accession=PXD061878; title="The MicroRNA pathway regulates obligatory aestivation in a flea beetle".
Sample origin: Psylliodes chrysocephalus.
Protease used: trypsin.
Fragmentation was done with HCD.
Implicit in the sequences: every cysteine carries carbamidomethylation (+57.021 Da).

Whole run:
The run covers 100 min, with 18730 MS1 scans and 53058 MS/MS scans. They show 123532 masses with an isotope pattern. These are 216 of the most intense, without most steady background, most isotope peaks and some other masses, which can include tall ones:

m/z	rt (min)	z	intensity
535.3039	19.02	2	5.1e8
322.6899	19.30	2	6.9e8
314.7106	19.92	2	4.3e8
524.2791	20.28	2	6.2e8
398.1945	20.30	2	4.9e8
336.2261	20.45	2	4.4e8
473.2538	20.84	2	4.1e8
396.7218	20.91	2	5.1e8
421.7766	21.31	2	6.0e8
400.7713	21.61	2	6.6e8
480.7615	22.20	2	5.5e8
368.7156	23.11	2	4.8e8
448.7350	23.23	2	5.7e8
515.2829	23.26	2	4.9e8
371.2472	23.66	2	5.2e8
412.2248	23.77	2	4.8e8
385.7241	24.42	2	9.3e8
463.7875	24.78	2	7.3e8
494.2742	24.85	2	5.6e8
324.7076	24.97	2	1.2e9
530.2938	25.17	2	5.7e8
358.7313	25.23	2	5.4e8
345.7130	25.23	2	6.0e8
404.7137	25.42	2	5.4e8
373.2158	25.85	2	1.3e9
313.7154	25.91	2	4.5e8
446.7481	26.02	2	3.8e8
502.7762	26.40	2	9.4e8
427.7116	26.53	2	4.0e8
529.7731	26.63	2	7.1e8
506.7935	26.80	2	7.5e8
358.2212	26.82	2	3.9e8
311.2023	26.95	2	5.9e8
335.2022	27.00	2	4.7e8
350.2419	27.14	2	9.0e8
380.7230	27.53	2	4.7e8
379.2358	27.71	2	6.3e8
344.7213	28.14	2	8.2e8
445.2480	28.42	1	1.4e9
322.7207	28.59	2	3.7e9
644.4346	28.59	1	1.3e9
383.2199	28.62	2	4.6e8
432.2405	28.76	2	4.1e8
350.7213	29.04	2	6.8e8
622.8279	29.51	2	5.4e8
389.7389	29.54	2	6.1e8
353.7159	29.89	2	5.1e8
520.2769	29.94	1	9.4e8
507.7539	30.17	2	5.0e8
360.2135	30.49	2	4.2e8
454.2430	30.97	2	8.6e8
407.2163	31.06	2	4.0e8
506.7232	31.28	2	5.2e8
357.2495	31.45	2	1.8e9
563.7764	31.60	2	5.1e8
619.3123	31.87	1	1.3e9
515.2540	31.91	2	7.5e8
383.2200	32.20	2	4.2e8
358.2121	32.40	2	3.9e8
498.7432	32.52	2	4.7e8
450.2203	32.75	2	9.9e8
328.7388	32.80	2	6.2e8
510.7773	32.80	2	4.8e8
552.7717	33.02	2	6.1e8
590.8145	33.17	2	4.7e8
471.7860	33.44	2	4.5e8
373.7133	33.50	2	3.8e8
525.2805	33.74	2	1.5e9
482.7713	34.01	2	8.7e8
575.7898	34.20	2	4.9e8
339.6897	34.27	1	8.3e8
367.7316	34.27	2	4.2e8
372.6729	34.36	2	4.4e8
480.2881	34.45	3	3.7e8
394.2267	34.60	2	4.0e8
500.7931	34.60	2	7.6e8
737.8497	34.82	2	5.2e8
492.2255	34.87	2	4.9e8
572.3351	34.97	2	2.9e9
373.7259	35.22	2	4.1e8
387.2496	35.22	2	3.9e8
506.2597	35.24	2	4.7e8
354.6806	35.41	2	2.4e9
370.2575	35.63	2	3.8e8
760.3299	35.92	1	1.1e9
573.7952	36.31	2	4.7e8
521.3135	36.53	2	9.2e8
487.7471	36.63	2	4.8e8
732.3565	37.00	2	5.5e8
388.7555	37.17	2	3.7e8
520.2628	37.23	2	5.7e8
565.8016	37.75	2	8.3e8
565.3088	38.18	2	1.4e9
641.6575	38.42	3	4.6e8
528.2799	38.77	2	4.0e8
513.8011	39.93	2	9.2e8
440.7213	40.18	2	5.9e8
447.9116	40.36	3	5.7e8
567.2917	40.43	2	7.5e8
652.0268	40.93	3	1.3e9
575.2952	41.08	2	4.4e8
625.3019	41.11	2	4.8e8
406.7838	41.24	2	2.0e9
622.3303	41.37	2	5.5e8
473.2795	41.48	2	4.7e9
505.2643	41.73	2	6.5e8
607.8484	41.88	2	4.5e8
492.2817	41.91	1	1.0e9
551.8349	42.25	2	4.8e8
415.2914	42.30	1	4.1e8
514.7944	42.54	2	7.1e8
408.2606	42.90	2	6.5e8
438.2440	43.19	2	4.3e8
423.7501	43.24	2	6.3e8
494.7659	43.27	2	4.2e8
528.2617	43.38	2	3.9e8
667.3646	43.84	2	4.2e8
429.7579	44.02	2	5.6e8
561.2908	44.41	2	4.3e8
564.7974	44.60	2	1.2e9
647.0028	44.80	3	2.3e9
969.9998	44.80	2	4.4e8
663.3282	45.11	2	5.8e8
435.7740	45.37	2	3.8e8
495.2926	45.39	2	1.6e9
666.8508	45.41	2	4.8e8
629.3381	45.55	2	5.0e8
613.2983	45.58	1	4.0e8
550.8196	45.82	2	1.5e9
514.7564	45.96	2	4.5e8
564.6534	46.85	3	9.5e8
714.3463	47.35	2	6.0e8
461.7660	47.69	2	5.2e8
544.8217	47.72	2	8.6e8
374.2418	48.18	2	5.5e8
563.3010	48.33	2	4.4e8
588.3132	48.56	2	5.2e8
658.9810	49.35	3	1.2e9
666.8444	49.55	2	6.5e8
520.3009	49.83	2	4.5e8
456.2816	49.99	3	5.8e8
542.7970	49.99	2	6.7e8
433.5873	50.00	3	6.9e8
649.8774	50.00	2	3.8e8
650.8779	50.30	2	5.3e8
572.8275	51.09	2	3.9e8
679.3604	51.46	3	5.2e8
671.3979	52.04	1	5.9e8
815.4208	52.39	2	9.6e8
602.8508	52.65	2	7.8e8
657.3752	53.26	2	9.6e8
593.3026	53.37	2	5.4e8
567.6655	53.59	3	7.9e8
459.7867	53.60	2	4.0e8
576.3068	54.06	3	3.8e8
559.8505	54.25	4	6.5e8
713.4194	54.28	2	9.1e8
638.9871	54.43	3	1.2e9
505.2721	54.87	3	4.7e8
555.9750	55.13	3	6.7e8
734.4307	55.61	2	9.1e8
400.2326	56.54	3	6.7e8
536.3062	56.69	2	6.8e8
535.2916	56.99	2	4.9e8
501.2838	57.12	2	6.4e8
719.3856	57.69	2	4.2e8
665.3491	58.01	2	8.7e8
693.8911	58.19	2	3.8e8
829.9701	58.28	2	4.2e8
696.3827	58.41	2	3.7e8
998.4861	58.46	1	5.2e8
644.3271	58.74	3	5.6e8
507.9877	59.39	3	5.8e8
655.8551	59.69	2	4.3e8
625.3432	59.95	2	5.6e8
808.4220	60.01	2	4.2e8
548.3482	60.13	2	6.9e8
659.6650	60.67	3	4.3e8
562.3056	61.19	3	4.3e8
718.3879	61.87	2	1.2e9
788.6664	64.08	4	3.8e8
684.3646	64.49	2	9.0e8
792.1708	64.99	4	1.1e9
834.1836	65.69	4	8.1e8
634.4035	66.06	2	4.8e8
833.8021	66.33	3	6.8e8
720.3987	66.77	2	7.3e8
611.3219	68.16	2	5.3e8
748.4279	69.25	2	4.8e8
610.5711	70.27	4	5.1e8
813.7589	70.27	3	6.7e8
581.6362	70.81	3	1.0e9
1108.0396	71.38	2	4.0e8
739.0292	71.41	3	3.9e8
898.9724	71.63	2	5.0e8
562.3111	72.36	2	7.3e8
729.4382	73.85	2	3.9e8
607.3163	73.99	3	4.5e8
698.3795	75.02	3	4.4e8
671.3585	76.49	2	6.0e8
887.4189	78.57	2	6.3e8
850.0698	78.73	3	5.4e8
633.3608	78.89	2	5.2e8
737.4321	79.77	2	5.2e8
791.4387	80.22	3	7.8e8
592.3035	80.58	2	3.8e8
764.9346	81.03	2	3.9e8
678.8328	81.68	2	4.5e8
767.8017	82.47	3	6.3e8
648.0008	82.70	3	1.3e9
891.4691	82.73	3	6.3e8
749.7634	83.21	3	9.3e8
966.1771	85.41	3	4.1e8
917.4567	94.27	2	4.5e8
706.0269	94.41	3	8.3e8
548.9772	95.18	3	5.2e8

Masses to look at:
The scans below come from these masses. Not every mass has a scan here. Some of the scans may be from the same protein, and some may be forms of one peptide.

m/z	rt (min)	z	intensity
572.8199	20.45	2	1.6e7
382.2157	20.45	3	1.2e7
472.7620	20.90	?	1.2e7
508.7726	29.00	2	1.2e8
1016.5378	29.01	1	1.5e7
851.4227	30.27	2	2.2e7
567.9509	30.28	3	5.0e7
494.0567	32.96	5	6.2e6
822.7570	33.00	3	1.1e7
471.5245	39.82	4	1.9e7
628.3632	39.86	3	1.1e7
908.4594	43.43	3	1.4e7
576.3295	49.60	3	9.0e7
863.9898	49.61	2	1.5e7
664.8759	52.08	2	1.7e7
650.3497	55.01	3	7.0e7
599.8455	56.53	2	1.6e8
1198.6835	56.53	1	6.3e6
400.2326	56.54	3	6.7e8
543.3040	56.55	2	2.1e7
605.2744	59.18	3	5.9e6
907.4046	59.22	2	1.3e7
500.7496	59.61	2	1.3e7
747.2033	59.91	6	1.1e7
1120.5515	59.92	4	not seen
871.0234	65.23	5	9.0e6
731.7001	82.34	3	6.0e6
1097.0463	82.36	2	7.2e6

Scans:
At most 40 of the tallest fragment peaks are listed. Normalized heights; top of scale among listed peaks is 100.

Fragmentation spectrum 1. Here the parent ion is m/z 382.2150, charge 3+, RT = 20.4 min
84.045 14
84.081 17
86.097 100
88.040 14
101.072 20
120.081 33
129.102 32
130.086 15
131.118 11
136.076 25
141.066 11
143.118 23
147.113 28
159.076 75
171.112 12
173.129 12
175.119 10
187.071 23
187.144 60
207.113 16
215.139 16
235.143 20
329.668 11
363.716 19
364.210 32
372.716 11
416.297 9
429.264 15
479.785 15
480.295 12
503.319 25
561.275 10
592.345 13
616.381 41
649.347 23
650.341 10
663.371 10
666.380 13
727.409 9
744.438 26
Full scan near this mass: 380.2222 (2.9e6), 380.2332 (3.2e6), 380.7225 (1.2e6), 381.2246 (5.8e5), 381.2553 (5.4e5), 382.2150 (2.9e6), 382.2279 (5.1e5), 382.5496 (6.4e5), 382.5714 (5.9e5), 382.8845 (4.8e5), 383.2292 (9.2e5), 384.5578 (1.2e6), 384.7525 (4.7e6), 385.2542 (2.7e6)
Likeliest peptide: DATLQAELRK
Estimated probability: 99%
From: Alpha-actinin, sarcomeric (PSYICH_LOCUS5733, A0A9P0CRR4)
Marked peaks:
ion	m/z
L/I immonium	86.097
a2	159.076
int(TL-CO)	187.144
y5	616.381
y6-NH3++	364.210
y1-H2O	129.102
y1	147.113
y6	744.438
b2	187.071
Q immonium	101.072
y6-H2O++	363.716
K-NH3 immonium	84.081
int(TL)	215.139
y7++	429.264
y8++	479.785
y1-NH3	130.086
E-H2O immonium	84.045
a1	88.040
y6++	372.716
y6-NH3	727.409
y3	416.297

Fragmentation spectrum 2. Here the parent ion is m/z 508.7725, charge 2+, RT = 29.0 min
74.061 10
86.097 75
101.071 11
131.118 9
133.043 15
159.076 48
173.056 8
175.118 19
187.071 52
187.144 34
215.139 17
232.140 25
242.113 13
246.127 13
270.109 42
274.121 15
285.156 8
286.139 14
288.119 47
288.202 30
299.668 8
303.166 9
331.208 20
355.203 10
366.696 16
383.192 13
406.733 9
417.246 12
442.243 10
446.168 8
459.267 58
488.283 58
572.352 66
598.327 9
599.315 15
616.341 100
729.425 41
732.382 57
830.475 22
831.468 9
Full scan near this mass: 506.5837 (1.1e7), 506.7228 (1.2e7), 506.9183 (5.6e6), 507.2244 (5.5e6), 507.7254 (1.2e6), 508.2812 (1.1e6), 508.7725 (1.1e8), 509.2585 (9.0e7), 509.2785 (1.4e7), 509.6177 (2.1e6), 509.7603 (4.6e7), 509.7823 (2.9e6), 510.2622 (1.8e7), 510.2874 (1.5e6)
Relative to scan 1, this peptide measures about 128.09 Da lighter. Shared peaks include scan 1's b2. Moved by the same mass: scan 1's y3 to 288.202 (y2 here), y5 to 488.283 (y4 here), y6 to 616.341 (y5 here).
Likeliest peptide: DATLQAELR
Estimated probability: 99%
From: Alpha-actinin, sarcomeric (PSYICH_LOCUS5733, A0A9P0CRR4)
Marked peaks:
ion	m/z
y5	616.341
L/I immonium	86.097
y4	488.283
b2	187.071
a2	159.076
b3	288.119
b3-H2O	270.109
y6	729.425
int(TL-CO)	187.144
y2	288.202
y7	830.475
y1	175.118
int(TL)	215.139
y5-NH3	599.315
b4-H2O	383.192
y3	417.246
Q immonium	101.071
T immonium	74.061
y5-H2O	598.327
y7-H2O++	406.733
y5-H2O++	299.668
Further peaks fit a co-eluting peptide: GDLCIQVGR (2+, m/z 509.26): b2 173.056, y2 232.140, b3 286.139, y3 331.208, b4 446.168, y4 459.267, y5 572.352, y6 732.382

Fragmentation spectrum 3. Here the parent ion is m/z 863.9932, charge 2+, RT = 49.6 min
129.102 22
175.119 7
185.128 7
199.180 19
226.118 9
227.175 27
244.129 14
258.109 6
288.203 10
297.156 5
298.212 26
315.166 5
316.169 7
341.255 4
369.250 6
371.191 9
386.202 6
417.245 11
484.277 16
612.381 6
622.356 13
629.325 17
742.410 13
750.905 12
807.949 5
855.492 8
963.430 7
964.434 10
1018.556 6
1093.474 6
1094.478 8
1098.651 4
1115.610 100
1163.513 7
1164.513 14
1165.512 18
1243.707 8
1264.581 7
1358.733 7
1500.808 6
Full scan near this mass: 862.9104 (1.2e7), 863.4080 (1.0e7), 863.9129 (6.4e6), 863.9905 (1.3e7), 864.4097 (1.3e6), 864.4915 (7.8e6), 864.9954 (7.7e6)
Likeliest peptide: ILAADKPYILPDELR
Estimated probability: 99%
From: Alpha-actinin, sarcomeric (PSYICH_LOCUS5733, A0A9P0CRR4)
Marked peaks:
ion	m/z
y9	1115.610
b2	227.175
b3	298.212
a2	199.180
y5	629.325
b5	484.277
int(DK)	244.129
y6	742.410
y10++	622.356
y13++	750.905
y3	417.245
y2	288.203
int(LAAD)	371.191
y10	1243.707
y7	855.492
y1	175.119
int(LA)	185.128
y11	1358.733
b4	369.250
y13	1500.808
int(AAD)	258.109
int(AADK)	386.202
y8	1018.556
int(ADK)	315.166
b10	1098.651
a4	341.255

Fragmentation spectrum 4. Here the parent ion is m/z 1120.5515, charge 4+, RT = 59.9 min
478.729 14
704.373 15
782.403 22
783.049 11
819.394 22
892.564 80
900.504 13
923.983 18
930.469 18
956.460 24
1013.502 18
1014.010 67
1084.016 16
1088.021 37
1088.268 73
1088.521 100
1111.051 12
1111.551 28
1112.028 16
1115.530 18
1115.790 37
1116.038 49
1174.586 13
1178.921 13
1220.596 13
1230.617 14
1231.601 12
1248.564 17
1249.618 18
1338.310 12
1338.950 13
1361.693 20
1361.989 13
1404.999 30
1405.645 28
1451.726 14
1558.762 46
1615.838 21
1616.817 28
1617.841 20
Likeliest peptide: KHEAFESDLAAHQDRVEQIAAIAQELNTLEYHDSASVNAR with an M+2 precursor
Estimated probability: 55%
From: Alpha-actinin, sarcomeric (PSYICH_LOCUS5733, A0A9P0CRR4), if the peptide is right
Marked peaks:
ion	m/z
y39++++ 2nd isotope	1088.521
y39++++ isotope	1088.268
precursor-NH3++++ isotope	1116.038
b28++	1558.762
precursor-NH3++++	1115.790
y39++++	1088.021
y9	956.460
y8	819.394
precursor-H2O++++	1115.530
y11	1248.564
y7	704.373
b22++	1230.617
y9++	478.729
b31+++	1174.586
b21+++	783.049

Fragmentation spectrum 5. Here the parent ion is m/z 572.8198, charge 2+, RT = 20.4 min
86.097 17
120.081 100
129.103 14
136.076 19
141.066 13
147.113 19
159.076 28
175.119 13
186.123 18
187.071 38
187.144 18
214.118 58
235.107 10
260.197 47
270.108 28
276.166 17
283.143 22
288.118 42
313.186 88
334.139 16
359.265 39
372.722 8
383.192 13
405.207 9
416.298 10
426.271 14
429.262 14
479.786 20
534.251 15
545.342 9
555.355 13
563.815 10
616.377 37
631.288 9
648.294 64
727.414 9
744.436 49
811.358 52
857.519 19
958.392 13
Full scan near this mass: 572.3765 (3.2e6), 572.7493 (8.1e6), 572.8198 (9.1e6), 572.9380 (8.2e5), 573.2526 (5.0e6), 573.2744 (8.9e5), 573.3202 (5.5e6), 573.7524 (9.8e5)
Same neutral mass as scan 1, at another charge and at about the same time. Recurring here: scan 1's b2, y1, y3, y5, y6, y6++, y7++ and y8++.
Likeliest peptide: DATLQAELRK
Estimated probability: 99%
From: Alpha-actinin, sarcomeric (PSYICH_LOCUS5733, A0A9P0CRR4)
Marked peaks:
ion	m/z
int(LQA)	313.186
y6	744.436
b3	288.118
b2	187.071
y5	616.377
a2	159.076
b3-H2O	270.108
y8++	479.786
y7	857.519
y1	147.113
L/I immonium	86.097
y1-H2O	129.103
y7++	429.262
b4-H2O	383.192
precursor-H2O++	563.815
y3	416.298
y4	545.342
y6-NH3	727.414
y6++	372.722
Further peaks fit a co-eluting peptide: ADFYNEETR (2+, m/z 572.75): y1 175.119, y2 276.166, b3 334.139, y3 405.207, y4 534.251, y5 648.294, y6 811.358

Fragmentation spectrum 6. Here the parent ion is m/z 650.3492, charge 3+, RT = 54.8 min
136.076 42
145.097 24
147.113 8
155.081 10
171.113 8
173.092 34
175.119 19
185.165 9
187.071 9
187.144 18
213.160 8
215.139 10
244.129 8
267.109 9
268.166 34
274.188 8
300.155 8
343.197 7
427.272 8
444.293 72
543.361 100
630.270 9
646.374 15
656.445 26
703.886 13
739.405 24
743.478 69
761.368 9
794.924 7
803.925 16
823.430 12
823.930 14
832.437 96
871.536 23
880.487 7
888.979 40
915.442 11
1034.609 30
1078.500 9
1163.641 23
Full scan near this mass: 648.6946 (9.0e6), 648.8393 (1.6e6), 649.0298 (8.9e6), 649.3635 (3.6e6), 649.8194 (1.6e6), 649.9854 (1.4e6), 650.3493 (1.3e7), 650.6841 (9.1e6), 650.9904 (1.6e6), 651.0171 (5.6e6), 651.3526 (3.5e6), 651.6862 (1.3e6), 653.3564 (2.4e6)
Likeliest peptide: ATLGEADKEYQSIVGLVR
Estimated probability: 99%
From: Alpha-actinin, sarcomeric (PSYICH_LOCUS5733, A0A9P0CRR4)
Marked peaks:
ion	m/z
y5	543.361
y15++	832.437
y4	444.293
y7	743.478
Y immonium	136.076
y16++	888.979
b3-H2O	268.166
b2	173.092
y9	1034.609
y6	656.445
a2	145.097
y13++	739.405
y10	1163.641
y8	871.536
y1	175.119
int(TL-CO)	187.144
y14++	803.925
y11++	646.374
y15-NH3++	823.930
y12++	703.886
y15-H2O++	823.430
b9	915.442
b2-H2O	155.081
int(TL)	215.139
b10	1078.500
int(IV-CO)	185.165
int(GE)	187.071
int(LG)	171.113
int(LGE)	300.155
y2	274.188
int(IV)	213.160
int(DK)	244.129
y14-H2O++	794.924
b4	343.197

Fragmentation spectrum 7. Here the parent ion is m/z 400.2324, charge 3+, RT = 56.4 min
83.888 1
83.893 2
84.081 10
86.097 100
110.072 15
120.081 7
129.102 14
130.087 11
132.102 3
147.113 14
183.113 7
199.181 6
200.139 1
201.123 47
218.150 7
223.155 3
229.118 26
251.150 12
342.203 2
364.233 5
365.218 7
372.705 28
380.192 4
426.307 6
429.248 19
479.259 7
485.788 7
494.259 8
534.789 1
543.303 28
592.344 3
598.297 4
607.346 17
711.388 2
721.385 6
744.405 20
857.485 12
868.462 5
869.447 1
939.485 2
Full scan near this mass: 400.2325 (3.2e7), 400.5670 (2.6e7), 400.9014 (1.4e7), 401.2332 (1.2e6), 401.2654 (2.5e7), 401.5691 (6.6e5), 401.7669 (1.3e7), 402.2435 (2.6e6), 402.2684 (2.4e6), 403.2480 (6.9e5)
Likeliest peptide: IDILHLEFAK
Estimated probability: 99%
From: Alpha-actinin, sarcomeric (PSYICH_LOCUS5733, A0A9P0CRR4)
Marked peaks:
ion	m/z
L/I immonium	86.097
a2	201.123
y9++	543.303
y6++	372.705
b2	229.118
y6	744.405
y7++	429.248
y5	607.346
H immonium	110.072
y1-H2O	129.102
y1	147.113
int(LH)	251.150
y7	857.485
y1-NH3	130.087
K-NH3 immonium	84.081
y4	494.259
y3	365.218
F immonium	120.081
y8++	485.788
int(DILH)	479.259
y2	218.150
y3++	183.113
int(ILH)	364.233
int(HLE)	380.192
int(LH-CO)	223.155
b5	592.344
b3	342.203
y2-H2O	200.139
y9-NH3++	534.789

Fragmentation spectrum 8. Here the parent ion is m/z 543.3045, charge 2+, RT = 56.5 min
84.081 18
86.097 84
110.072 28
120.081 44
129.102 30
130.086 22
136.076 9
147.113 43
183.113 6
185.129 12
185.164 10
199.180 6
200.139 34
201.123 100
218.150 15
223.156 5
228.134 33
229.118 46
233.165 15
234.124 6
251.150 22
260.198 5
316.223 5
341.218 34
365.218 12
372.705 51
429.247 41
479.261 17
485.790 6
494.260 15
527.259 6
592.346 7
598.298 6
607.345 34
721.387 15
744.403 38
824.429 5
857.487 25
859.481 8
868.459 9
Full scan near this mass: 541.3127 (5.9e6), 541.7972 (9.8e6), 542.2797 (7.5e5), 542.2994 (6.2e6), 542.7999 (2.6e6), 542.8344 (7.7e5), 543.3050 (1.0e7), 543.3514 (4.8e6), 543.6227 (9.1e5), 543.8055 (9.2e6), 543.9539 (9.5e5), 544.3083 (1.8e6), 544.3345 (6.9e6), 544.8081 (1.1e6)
Against scan 7, the neutral mass is about 113.08 Da lighter. The two peak together, so the shorter may have broken off the longer in the ion source. The peaks in common include scan 7's y3, y4, y5, y6, y6++, y7, y7++ and y8++. Shifted by that mass: scan 7's b3 to 229.118 (b2 here), b5 to 479.261 (b4 here).
Likeliest peptide: DILHLEFAK
Estimated probability: 99%
From: Alpha-actinin, sarcomeric (PSYICH_LOCUS5733, A0A9P0CRR4)
Marked peaks:
ion	m/z
a2	201.123
L/I immonium	86.097
y6++	372.705
b2	229.118
F immonium	120.081
y1	147.113
y7++	429.247
y6	744.403
y5	607.345
y2-H2O	200.139
y1-H2O	129.102
H immonium	110.072
y7	857.487
int(LH)	251.150
y1-NH3	130.086
K-NH3 immonium	84.081
b4	479.261
y2	218.150
b6	721.387
y4	494.260
y3	365.218
b7	868.459
b5	592.346
int(HLEF)	527.259
y8++	485.790
int(LH-CO)	223.156

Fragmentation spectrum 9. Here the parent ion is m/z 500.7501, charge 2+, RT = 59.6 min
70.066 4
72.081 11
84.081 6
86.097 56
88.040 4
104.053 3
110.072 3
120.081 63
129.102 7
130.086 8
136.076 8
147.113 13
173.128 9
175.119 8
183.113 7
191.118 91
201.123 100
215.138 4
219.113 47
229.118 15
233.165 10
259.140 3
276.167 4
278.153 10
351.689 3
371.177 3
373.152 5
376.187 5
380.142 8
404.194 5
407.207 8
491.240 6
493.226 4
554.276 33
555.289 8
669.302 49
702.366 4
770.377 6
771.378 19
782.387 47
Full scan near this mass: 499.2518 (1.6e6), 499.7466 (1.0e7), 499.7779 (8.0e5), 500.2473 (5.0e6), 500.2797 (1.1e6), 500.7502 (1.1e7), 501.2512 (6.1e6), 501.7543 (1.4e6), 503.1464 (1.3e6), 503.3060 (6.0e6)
Likeliest peptide: AFLDFMTR
Estimated probability: 99%
From: Alpha-actinin, sarcomeric (PSYICH_LOCUS5733, A0A9P0CRR4)
Marked peaks:
ion	m/z
int(LD-CO)	201.123
a2	191.118
F immonium	120.081
L/I immonium	86.097
y5	669.302
b2	219.113
y6	782.387
y4	554.276
int(LD)	229.118
y3	407.207
y1	175.119
int(FLD)	376.187
y2	276.167
D immonium	88.040
y2-NH3	259.140
M immonium	104.053

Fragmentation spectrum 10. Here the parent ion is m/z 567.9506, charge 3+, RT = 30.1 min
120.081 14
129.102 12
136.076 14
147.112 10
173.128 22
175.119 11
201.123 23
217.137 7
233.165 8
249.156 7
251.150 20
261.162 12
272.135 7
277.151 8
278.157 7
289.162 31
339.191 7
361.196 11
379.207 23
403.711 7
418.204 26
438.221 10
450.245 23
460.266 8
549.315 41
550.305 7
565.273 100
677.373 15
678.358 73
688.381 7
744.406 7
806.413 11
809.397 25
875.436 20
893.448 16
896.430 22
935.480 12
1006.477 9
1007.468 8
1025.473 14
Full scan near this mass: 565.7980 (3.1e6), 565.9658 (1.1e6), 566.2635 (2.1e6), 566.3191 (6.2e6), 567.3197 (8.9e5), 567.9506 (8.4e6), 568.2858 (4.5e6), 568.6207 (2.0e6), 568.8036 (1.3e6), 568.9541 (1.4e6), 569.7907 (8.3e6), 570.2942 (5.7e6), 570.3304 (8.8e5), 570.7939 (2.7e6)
Likeliest peptide: IHQAVQESMIFENR
Estimated probability: 99%
From: Alpha-actinin, sarcomeric (PSYICH_LOCUS5733, A0A9P0CRR4)
Marked peaks:
ion	m/z
y4	565.273
y5	678.358
b5	549.315
y2	289.162
y3	418.204
y6	809.397
b3	379.207
b4	450.245
y7	896.430
b8-H2O	875.436
b2	251.150
b8	893.448
b6	677.373
y8	1025.473
F immonium	120.081
int(IF)	261.162
b3-H2O	361.196
y1	175.119
b7	806.413
b8-H2O++	438.221
b9-H2O	1006.477
b9-NH3	1007.468
int(IF-CO)	233.165
b7++	403.711
y2-NH3	272.135
b6++	339.191

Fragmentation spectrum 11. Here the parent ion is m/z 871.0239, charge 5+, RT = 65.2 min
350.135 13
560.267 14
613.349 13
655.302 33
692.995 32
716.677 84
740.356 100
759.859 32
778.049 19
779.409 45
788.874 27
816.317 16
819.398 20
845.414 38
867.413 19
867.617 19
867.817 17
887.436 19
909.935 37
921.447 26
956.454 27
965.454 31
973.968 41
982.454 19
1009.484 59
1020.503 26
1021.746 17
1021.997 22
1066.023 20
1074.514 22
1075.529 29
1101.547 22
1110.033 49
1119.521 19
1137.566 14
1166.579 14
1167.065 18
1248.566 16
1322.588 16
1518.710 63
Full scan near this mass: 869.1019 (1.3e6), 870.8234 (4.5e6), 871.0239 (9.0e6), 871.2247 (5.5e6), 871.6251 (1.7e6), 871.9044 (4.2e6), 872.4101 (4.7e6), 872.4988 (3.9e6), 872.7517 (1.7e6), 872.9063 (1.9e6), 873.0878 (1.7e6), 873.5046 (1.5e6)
Likeliest peptide: HEAFESDLAAHQDRVEQIAAIAQELNTLEYHDSASVNAR with an M+2 precursor
Estimated probability: 90%
From: Alpha-actinin, sarcomeric (PSYICH_LOCUS5733, A0A9P0CRR4)
Marked peaks:
ion	m/z
b20+++	740.356
b19+++	716.677
y18++	1009.484
b20++	1110.033
y17++	973.968
y15++	845.414
y16++	909.935
b17+++	655.302
b18+++	692.995
y17-NH3++	965.454
y14++	788.874
y9	956.454
y20++	1101.547
b19++	1074.514
y8	819.398
y19++	1066.023
y10	1119.521
b24+++	887.436
b17++	982.454
b21+++	778.049
b7	816.317
y11	1248.566
b21++	1166.579
y10++	560.267

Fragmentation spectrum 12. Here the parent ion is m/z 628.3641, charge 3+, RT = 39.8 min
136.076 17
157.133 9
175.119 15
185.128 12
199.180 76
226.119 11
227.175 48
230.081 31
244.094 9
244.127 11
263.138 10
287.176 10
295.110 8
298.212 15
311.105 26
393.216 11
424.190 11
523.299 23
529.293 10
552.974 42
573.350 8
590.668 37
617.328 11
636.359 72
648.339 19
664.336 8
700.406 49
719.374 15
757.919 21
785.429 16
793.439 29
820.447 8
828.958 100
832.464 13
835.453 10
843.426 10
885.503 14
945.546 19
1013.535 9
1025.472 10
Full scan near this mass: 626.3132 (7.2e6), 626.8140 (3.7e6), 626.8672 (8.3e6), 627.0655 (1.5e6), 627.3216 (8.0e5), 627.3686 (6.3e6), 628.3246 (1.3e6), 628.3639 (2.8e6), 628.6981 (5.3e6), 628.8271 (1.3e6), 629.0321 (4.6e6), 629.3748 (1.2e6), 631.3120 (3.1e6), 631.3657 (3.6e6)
Relative to scan 3, this peptide measures about 156.10 Da heavier. Recurring here: scan 3's b2, b3 and y1. Shifted by that mass, divided by the ion's charge: that scan's y3 to 573.350 (y4 here), y5 to 785.429 (y6 here), y10++ to 700.406 (y11++ here), y13++ to 828.958 (y14++ here).
Likeliest peptide: ILAADKPYILPDELRR
Estimated probability: 99%
From: Alpha-actinin, sarcomeric (PSYICH_LOCUS5733, A0A9P0CRR4)
Marked peaks:
ion	m/z
y14++	828.958
a2	199.180
y10++	636.359
y11++	700.406
b2	227.175
y14+++	552.974
y15+++	590.668
y13++	793.439
y12++	757.919
Y immonium	136.076
y6	785.429
b3	298.212
y1	175.119
y15++	885.503
int(LA)	185.128
int(DK)	244.127
y6++	393.216
y4++	287.176
y13+++	529.293
int(LA-CO)	157.133
y14-NH3++	820.447
y4	573.350
Further peaks fit a co-eluting peptide: YM(ox)ILAPATMTK (2+, m/z 628.33): b2 311.105, b3 424.190, y6 648.339, y7 719.374, y8 832.464, y9 945.546

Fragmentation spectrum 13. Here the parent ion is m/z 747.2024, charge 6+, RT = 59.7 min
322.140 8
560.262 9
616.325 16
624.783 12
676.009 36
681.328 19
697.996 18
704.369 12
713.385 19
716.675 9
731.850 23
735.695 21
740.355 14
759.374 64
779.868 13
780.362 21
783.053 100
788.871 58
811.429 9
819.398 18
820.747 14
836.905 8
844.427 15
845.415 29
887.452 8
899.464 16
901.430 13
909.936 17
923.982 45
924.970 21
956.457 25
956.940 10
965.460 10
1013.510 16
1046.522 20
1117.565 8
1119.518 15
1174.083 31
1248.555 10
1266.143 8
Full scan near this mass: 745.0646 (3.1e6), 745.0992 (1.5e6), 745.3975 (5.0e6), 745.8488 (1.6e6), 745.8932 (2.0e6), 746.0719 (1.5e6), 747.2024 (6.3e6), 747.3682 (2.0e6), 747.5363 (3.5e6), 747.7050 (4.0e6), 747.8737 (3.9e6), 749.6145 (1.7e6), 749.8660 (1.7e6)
Likeliest peptide: KHEAFESDLAAHQDRVEQIAAIAQELNTLEYHDSASVNAR with an M+1 precursor
Estimated probability: 85%
From: Alpha-actinin, sarcomeric (PSYICH_LOCUS5733, A0A9P0CRR4)
Marked peaks:
ion	m/z
b21+++	783.053
b20+++	759.374
y14++	788.871
b21++	1174.083
y15++	845.415
y9	956.457
y13++	731.850
y14-NH3++	780.362
b19+++	735.695
y12++	681.328
y8	819.398
b18+++	697.996
y16++	909.936
b23+++	844.427
y10	1119.518
b22+++	820.747
y14-H2O++	779.868
y16-NH3++	901.430
y7	704.369
y11++	624.783
y17-NH3++	965.460
y11	1248.555
y10++	560.262
b23++	1266.143
y15-NH3++	836.905

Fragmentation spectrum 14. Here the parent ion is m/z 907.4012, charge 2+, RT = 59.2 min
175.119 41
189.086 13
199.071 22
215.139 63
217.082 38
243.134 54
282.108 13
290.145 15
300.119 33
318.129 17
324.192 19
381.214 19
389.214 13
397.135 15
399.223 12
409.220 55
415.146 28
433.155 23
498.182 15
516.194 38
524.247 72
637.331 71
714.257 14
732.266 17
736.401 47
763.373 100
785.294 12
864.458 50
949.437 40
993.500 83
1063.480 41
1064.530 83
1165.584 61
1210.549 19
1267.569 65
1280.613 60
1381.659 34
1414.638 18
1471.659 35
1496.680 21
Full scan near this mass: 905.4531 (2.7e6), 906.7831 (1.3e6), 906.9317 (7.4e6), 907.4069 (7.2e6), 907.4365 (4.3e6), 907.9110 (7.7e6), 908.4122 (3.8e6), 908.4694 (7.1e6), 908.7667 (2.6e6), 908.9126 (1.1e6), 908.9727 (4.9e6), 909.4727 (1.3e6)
Likeliest peptide: ESTDTDTAEQVIDSFR
Estimated probability: 90%
From: Alpha-actinin, sarcomeric (PSYICH_LOCUS5733, A0A9P0CRR4)
Marked peaks:
ion	m/z
y8	993.500
y9	1064.530
y4	524.247
y5	637.331
y10	1165.584
y11	1280.613
y3	409.220
y7	864.458
y6	736.401
y1	175.119
b2	217.082
b5-H2O	516.194
y12	1381.659
b3-H2O	300.119
b4-H2O	415.146
b4	433.155
b2-H2O	199.071
y13	1496.680
b3	318.129
b7-H2O	732.266
a2	189.086
Further peaks fit a co-eluting peptide: EIVGFGFNGEPNYVDR (2+, m/z 906.93): b2 243.134, y2 290.145, y3 389.214, b4 399.223, y6 763.373, y8 949.437, y9 1063.480, y10 1210.549, y11 1267.569, y12 1414.638, y13 1471.659

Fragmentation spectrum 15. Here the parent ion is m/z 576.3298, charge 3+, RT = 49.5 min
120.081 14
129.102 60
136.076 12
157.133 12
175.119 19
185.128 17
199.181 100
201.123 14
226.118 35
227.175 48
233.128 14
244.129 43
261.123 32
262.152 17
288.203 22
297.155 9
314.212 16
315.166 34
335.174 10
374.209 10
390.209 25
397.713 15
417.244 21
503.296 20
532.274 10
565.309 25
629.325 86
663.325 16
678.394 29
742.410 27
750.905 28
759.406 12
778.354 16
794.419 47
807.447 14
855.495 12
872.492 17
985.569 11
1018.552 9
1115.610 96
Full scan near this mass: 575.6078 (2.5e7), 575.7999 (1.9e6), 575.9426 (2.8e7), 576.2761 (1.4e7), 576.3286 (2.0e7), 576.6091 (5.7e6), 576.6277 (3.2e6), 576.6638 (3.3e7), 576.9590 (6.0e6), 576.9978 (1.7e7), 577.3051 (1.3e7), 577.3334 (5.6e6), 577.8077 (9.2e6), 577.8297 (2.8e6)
The same neutral mass as scan 3, in a different charge state and at about the same time. Shared peaks include scan 3's y2, y3, y5, y6, y7, y8, y9 and y13++.
Likeliest peptide: ILAADKPYILPDELR
Estimated probability: 99%
From: Alpha-actinin, sarcomeric (PSYICH_LOCUS5733, A0A9P0CRR4)
Marked peaks:
ion	m/z
a2	199.181
y9	1115.610
y5	629.325
b2	227.175
int(DK)	244.129
y5++	315.166
int(PY)	261.123
y13++	750.905
y6	742.410
y2	288.203
y3	417.244
y1	175.119
int(LA)	185.128
b8	872.492
y14++	807.447
int(PY-CO)	233.128
int(LA-CO)	157.133
Y immonium	136.076
y7	855.495
b9	985.569
y4	532.274
int(PYI)	374.209
y8	1018.552

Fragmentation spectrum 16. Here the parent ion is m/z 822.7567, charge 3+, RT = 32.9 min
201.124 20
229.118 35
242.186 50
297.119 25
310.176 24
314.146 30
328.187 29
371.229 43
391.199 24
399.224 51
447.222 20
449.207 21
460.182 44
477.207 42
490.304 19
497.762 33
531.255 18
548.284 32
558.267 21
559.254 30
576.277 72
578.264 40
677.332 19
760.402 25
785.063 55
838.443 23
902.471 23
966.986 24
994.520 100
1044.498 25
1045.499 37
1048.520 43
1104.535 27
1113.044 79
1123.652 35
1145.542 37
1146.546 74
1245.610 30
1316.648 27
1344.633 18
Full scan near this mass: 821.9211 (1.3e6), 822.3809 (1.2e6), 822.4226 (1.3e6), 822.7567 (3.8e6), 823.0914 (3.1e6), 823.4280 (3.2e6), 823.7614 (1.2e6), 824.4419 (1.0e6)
Likeliest peptide: LKEYEQGVYAYKPHIEELEK
Estimated probability: 90%
From: Alpha-actinin, sarcomeric (PSYICH_LOCUS5733, A0A9P0CRR4)
Marked peaks:
ion	m/z
y8	994.520
y18++	1113.044
y19+++	785.063
b2	242.186
b3	371.229
y17++	1048.520
y8++	497.762
y18-NH3++	1104.535
a11	1316.648
y6	760.402
y16++	966.986
int(GVYA)	391.199
y14++	838.443
y15++	902.471
b11	1344.633

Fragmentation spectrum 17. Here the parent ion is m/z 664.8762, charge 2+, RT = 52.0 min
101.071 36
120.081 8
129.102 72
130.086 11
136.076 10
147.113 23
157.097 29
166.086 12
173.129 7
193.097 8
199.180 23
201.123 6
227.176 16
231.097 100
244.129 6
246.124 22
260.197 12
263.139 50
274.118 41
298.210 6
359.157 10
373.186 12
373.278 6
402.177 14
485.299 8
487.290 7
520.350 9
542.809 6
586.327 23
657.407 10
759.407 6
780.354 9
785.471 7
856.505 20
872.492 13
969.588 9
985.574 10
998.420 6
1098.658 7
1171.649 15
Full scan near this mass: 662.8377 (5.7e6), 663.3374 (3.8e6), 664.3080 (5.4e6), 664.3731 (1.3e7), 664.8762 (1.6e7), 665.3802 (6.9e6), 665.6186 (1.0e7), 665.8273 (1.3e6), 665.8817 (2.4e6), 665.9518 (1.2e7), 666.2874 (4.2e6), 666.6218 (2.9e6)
Compared with scan 15, the neutral mass is about 398.23 Da lighter. The peaks in common include that scan's b2, b8 and b9. Moved by the same mass: scan 15's y5 to 231.097 (y2 here).
Likeliest peptide: ILAADKPYILPD
Estimated probability: 70%
From: Alpha-actinin, sarcomeric (PSYICH_LOCUS5733, A0A9P0CRR4), if the peptide is right
Marked peaks:
ion	m/z
y2	231.097
a2	199.180
b2	227.176
b8	872.492
Y immonium	136.076
b9	985.574
b10	1098.658
int(PYIL)	487.290
b3	298.210

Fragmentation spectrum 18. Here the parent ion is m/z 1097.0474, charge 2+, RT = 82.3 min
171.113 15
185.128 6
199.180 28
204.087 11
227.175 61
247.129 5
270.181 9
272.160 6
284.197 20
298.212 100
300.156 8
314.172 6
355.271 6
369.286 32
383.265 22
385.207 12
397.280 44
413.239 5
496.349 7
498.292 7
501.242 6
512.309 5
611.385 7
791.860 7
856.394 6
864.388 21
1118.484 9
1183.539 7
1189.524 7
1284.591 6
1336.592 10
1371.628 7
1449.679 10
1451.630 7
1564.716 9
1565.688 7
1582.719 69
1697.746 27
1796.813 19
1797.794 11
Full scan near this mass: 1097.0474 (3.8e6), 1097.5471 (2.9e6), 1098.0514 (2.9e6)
Likeliest peptide: ILAVVDPNSTGYVHFDAFLD
Estimated probability: 99%
From: Alpha-actinin, sarcomeric (PSYICH_LOCUS5733, A0A9P0CRR4)
Marked peaks:
ion	m/z
b3	298.212
y14	1582.719
b2	227.175
b4	397.280
a4	369.286
a2	199.180
y15	1697.746
int(LAVV)	383.265
y7	864.388
int(LAV)	284.197
y16	1796.813
int(AV)	171.113
int(AVVD)	385.207
int(AVV)	270.181
y14-H2O	1564.716
y14++	791.860
b5	496.349
y10	1183.539
y14-NH3	1565.688
y12	1371.628
int(VVD)	314.172
int(LA)	185.128
y11	1284.591
y2	247.129

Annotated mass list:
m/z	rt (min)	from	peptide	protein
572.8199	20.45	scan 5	DATLQAELRK	Alpha-actinin, sarcomeric (A0A9P0CRR4)
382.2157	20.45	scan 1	DATLQAELRK	Alpha-actinin, sarcomeric (A0A9P0CRR4)
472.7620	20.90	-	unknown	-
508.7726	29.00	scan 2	DATLQAELR	Alpha-actinin, sarcomeric (A0A9P0CRR4)
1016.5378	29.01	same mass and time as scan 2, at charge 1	DATLQAELR	Alpha-actinin, sarcomeric (A0A9P0CRR4)
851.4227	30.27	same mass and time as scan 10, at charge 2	IHQAVQESMIFENR	Alpha-actinin, sarcomeric (A0A9P0CRR4)
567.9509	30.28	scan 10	IHQAVQESMIFENR	Alpha-actinin, sarcomeric (A0A9P0CRR4)
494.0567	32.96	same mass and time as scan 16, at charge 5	LKEYEQGVYAYKPHIEELEK	Alpha-actinin, sarcomeric (A0A9P0CRR4)
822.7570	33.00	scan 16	LKEYEQGVYAYKPHIEELEK	Alpha-actinin, sarcomeric (A0A9P0CRR4)
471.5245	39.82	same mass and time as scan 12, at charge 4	ILAADKPYILPDELRR	Alpha-actinin, sarcomeric (A0A9P0CRR4)
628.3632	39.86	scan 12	ILAADKPYILPDELRR	Alpha-actinin, sarcomeric (A0A9P0CRR4)
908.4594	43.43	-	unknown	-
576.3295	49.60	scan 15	ILAADKPYILPDELR	Alpha-actinin, sarcomeric (A0A9P0CRR4)
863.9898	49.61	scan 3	ILAADKPYILPDELR	Alpha-actinin, sarcomeric (A0A9P0CRR4)
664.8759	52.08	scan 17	ILAADKPYILPD (uncertain)	Alpha-actinin, sarcomeric (A0A9P0CRR4), if the peptide is right
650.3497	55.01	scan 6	ATLGEADKEYQSIVGLVR	Alpha-actinin, sarcomeric (A0A9P0CRR4)
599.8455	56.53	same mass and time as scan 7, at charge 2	IDILHLEFAK	Alpha-actinin, sarcomeric (A0A9P0CRR4)
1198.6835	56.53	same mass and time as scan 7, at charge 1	IDILHLEFAK	Alpha-actinin, sarcomeric (A0A9P0CRR4)
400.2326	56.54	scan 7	IDILHLEFAK	Alpha-actinin, sarcomeric (A0A9P0CRR4)
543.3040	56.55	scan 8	DILHLEFAK	Alpha-actinin, sarcomeric (A0A9P0CRR4)
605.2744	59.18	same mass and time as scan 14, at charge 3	ESTDTDTAEQVIDSFR	Alpha-actinin, sarcomeric (A0A9P0CRR4)
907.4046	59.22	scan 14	ESTDTDTAEQVIDSFR	Alpha-actinin, sarcomeric (A0A9P0CRR4)
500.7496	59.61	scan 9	AFLDFMTR	Alpha-actinin, sarcomeric (A0A9P0CRR4)
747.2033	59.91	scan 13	KHEAFESDLAAHQDRVEQIAAIAQELNTLEYHDSASVNAR with an M+1 precursor	Alpha-actinin, sarcomeric (A0A9P0CRR4)
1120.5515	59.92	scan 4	KHEAFESDLAAHQDRVEQIAAIAQELNTLEYHDSASVNAR with an M+2 precursor (uncertain)	Alpha-actinin, sarcomeric (A0A9P0CRR4), if the peptide is right
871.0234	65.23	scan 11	HEAFESDLAAHQDRVEQIAAIAQELNTLEYHDSASVNAR with an M+2 precursor	Alpha-actinin, sarcomeric (A0A9P0CRR4)
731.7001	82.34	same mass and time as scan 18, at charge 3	ILAVVDPNSTGYVHFDAFLD	Alpha-actinin, sarcomeric (A0A9P0CRR4)
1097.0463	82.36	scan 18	ILAVVDPNSTGYVHFDAFLD	Alpha-actinin, sarcomeric (A0A9P0CRR4)

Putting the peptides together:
- Scans 1, 2, 3, 5, 6, 7, 8, 9, 10, 11, 12, 13, 14, 15, 16 and 18: 14 peptides of Alpha-actinin, sarcomeric (PSYICH_LOCUS5733, A0A9P0CRR4). These scans cover residues 429-468, 500-509, 549-566, 662-671, 718-751 and 842-897 of its 939 residues. Scans 4 and 17 may belong here too.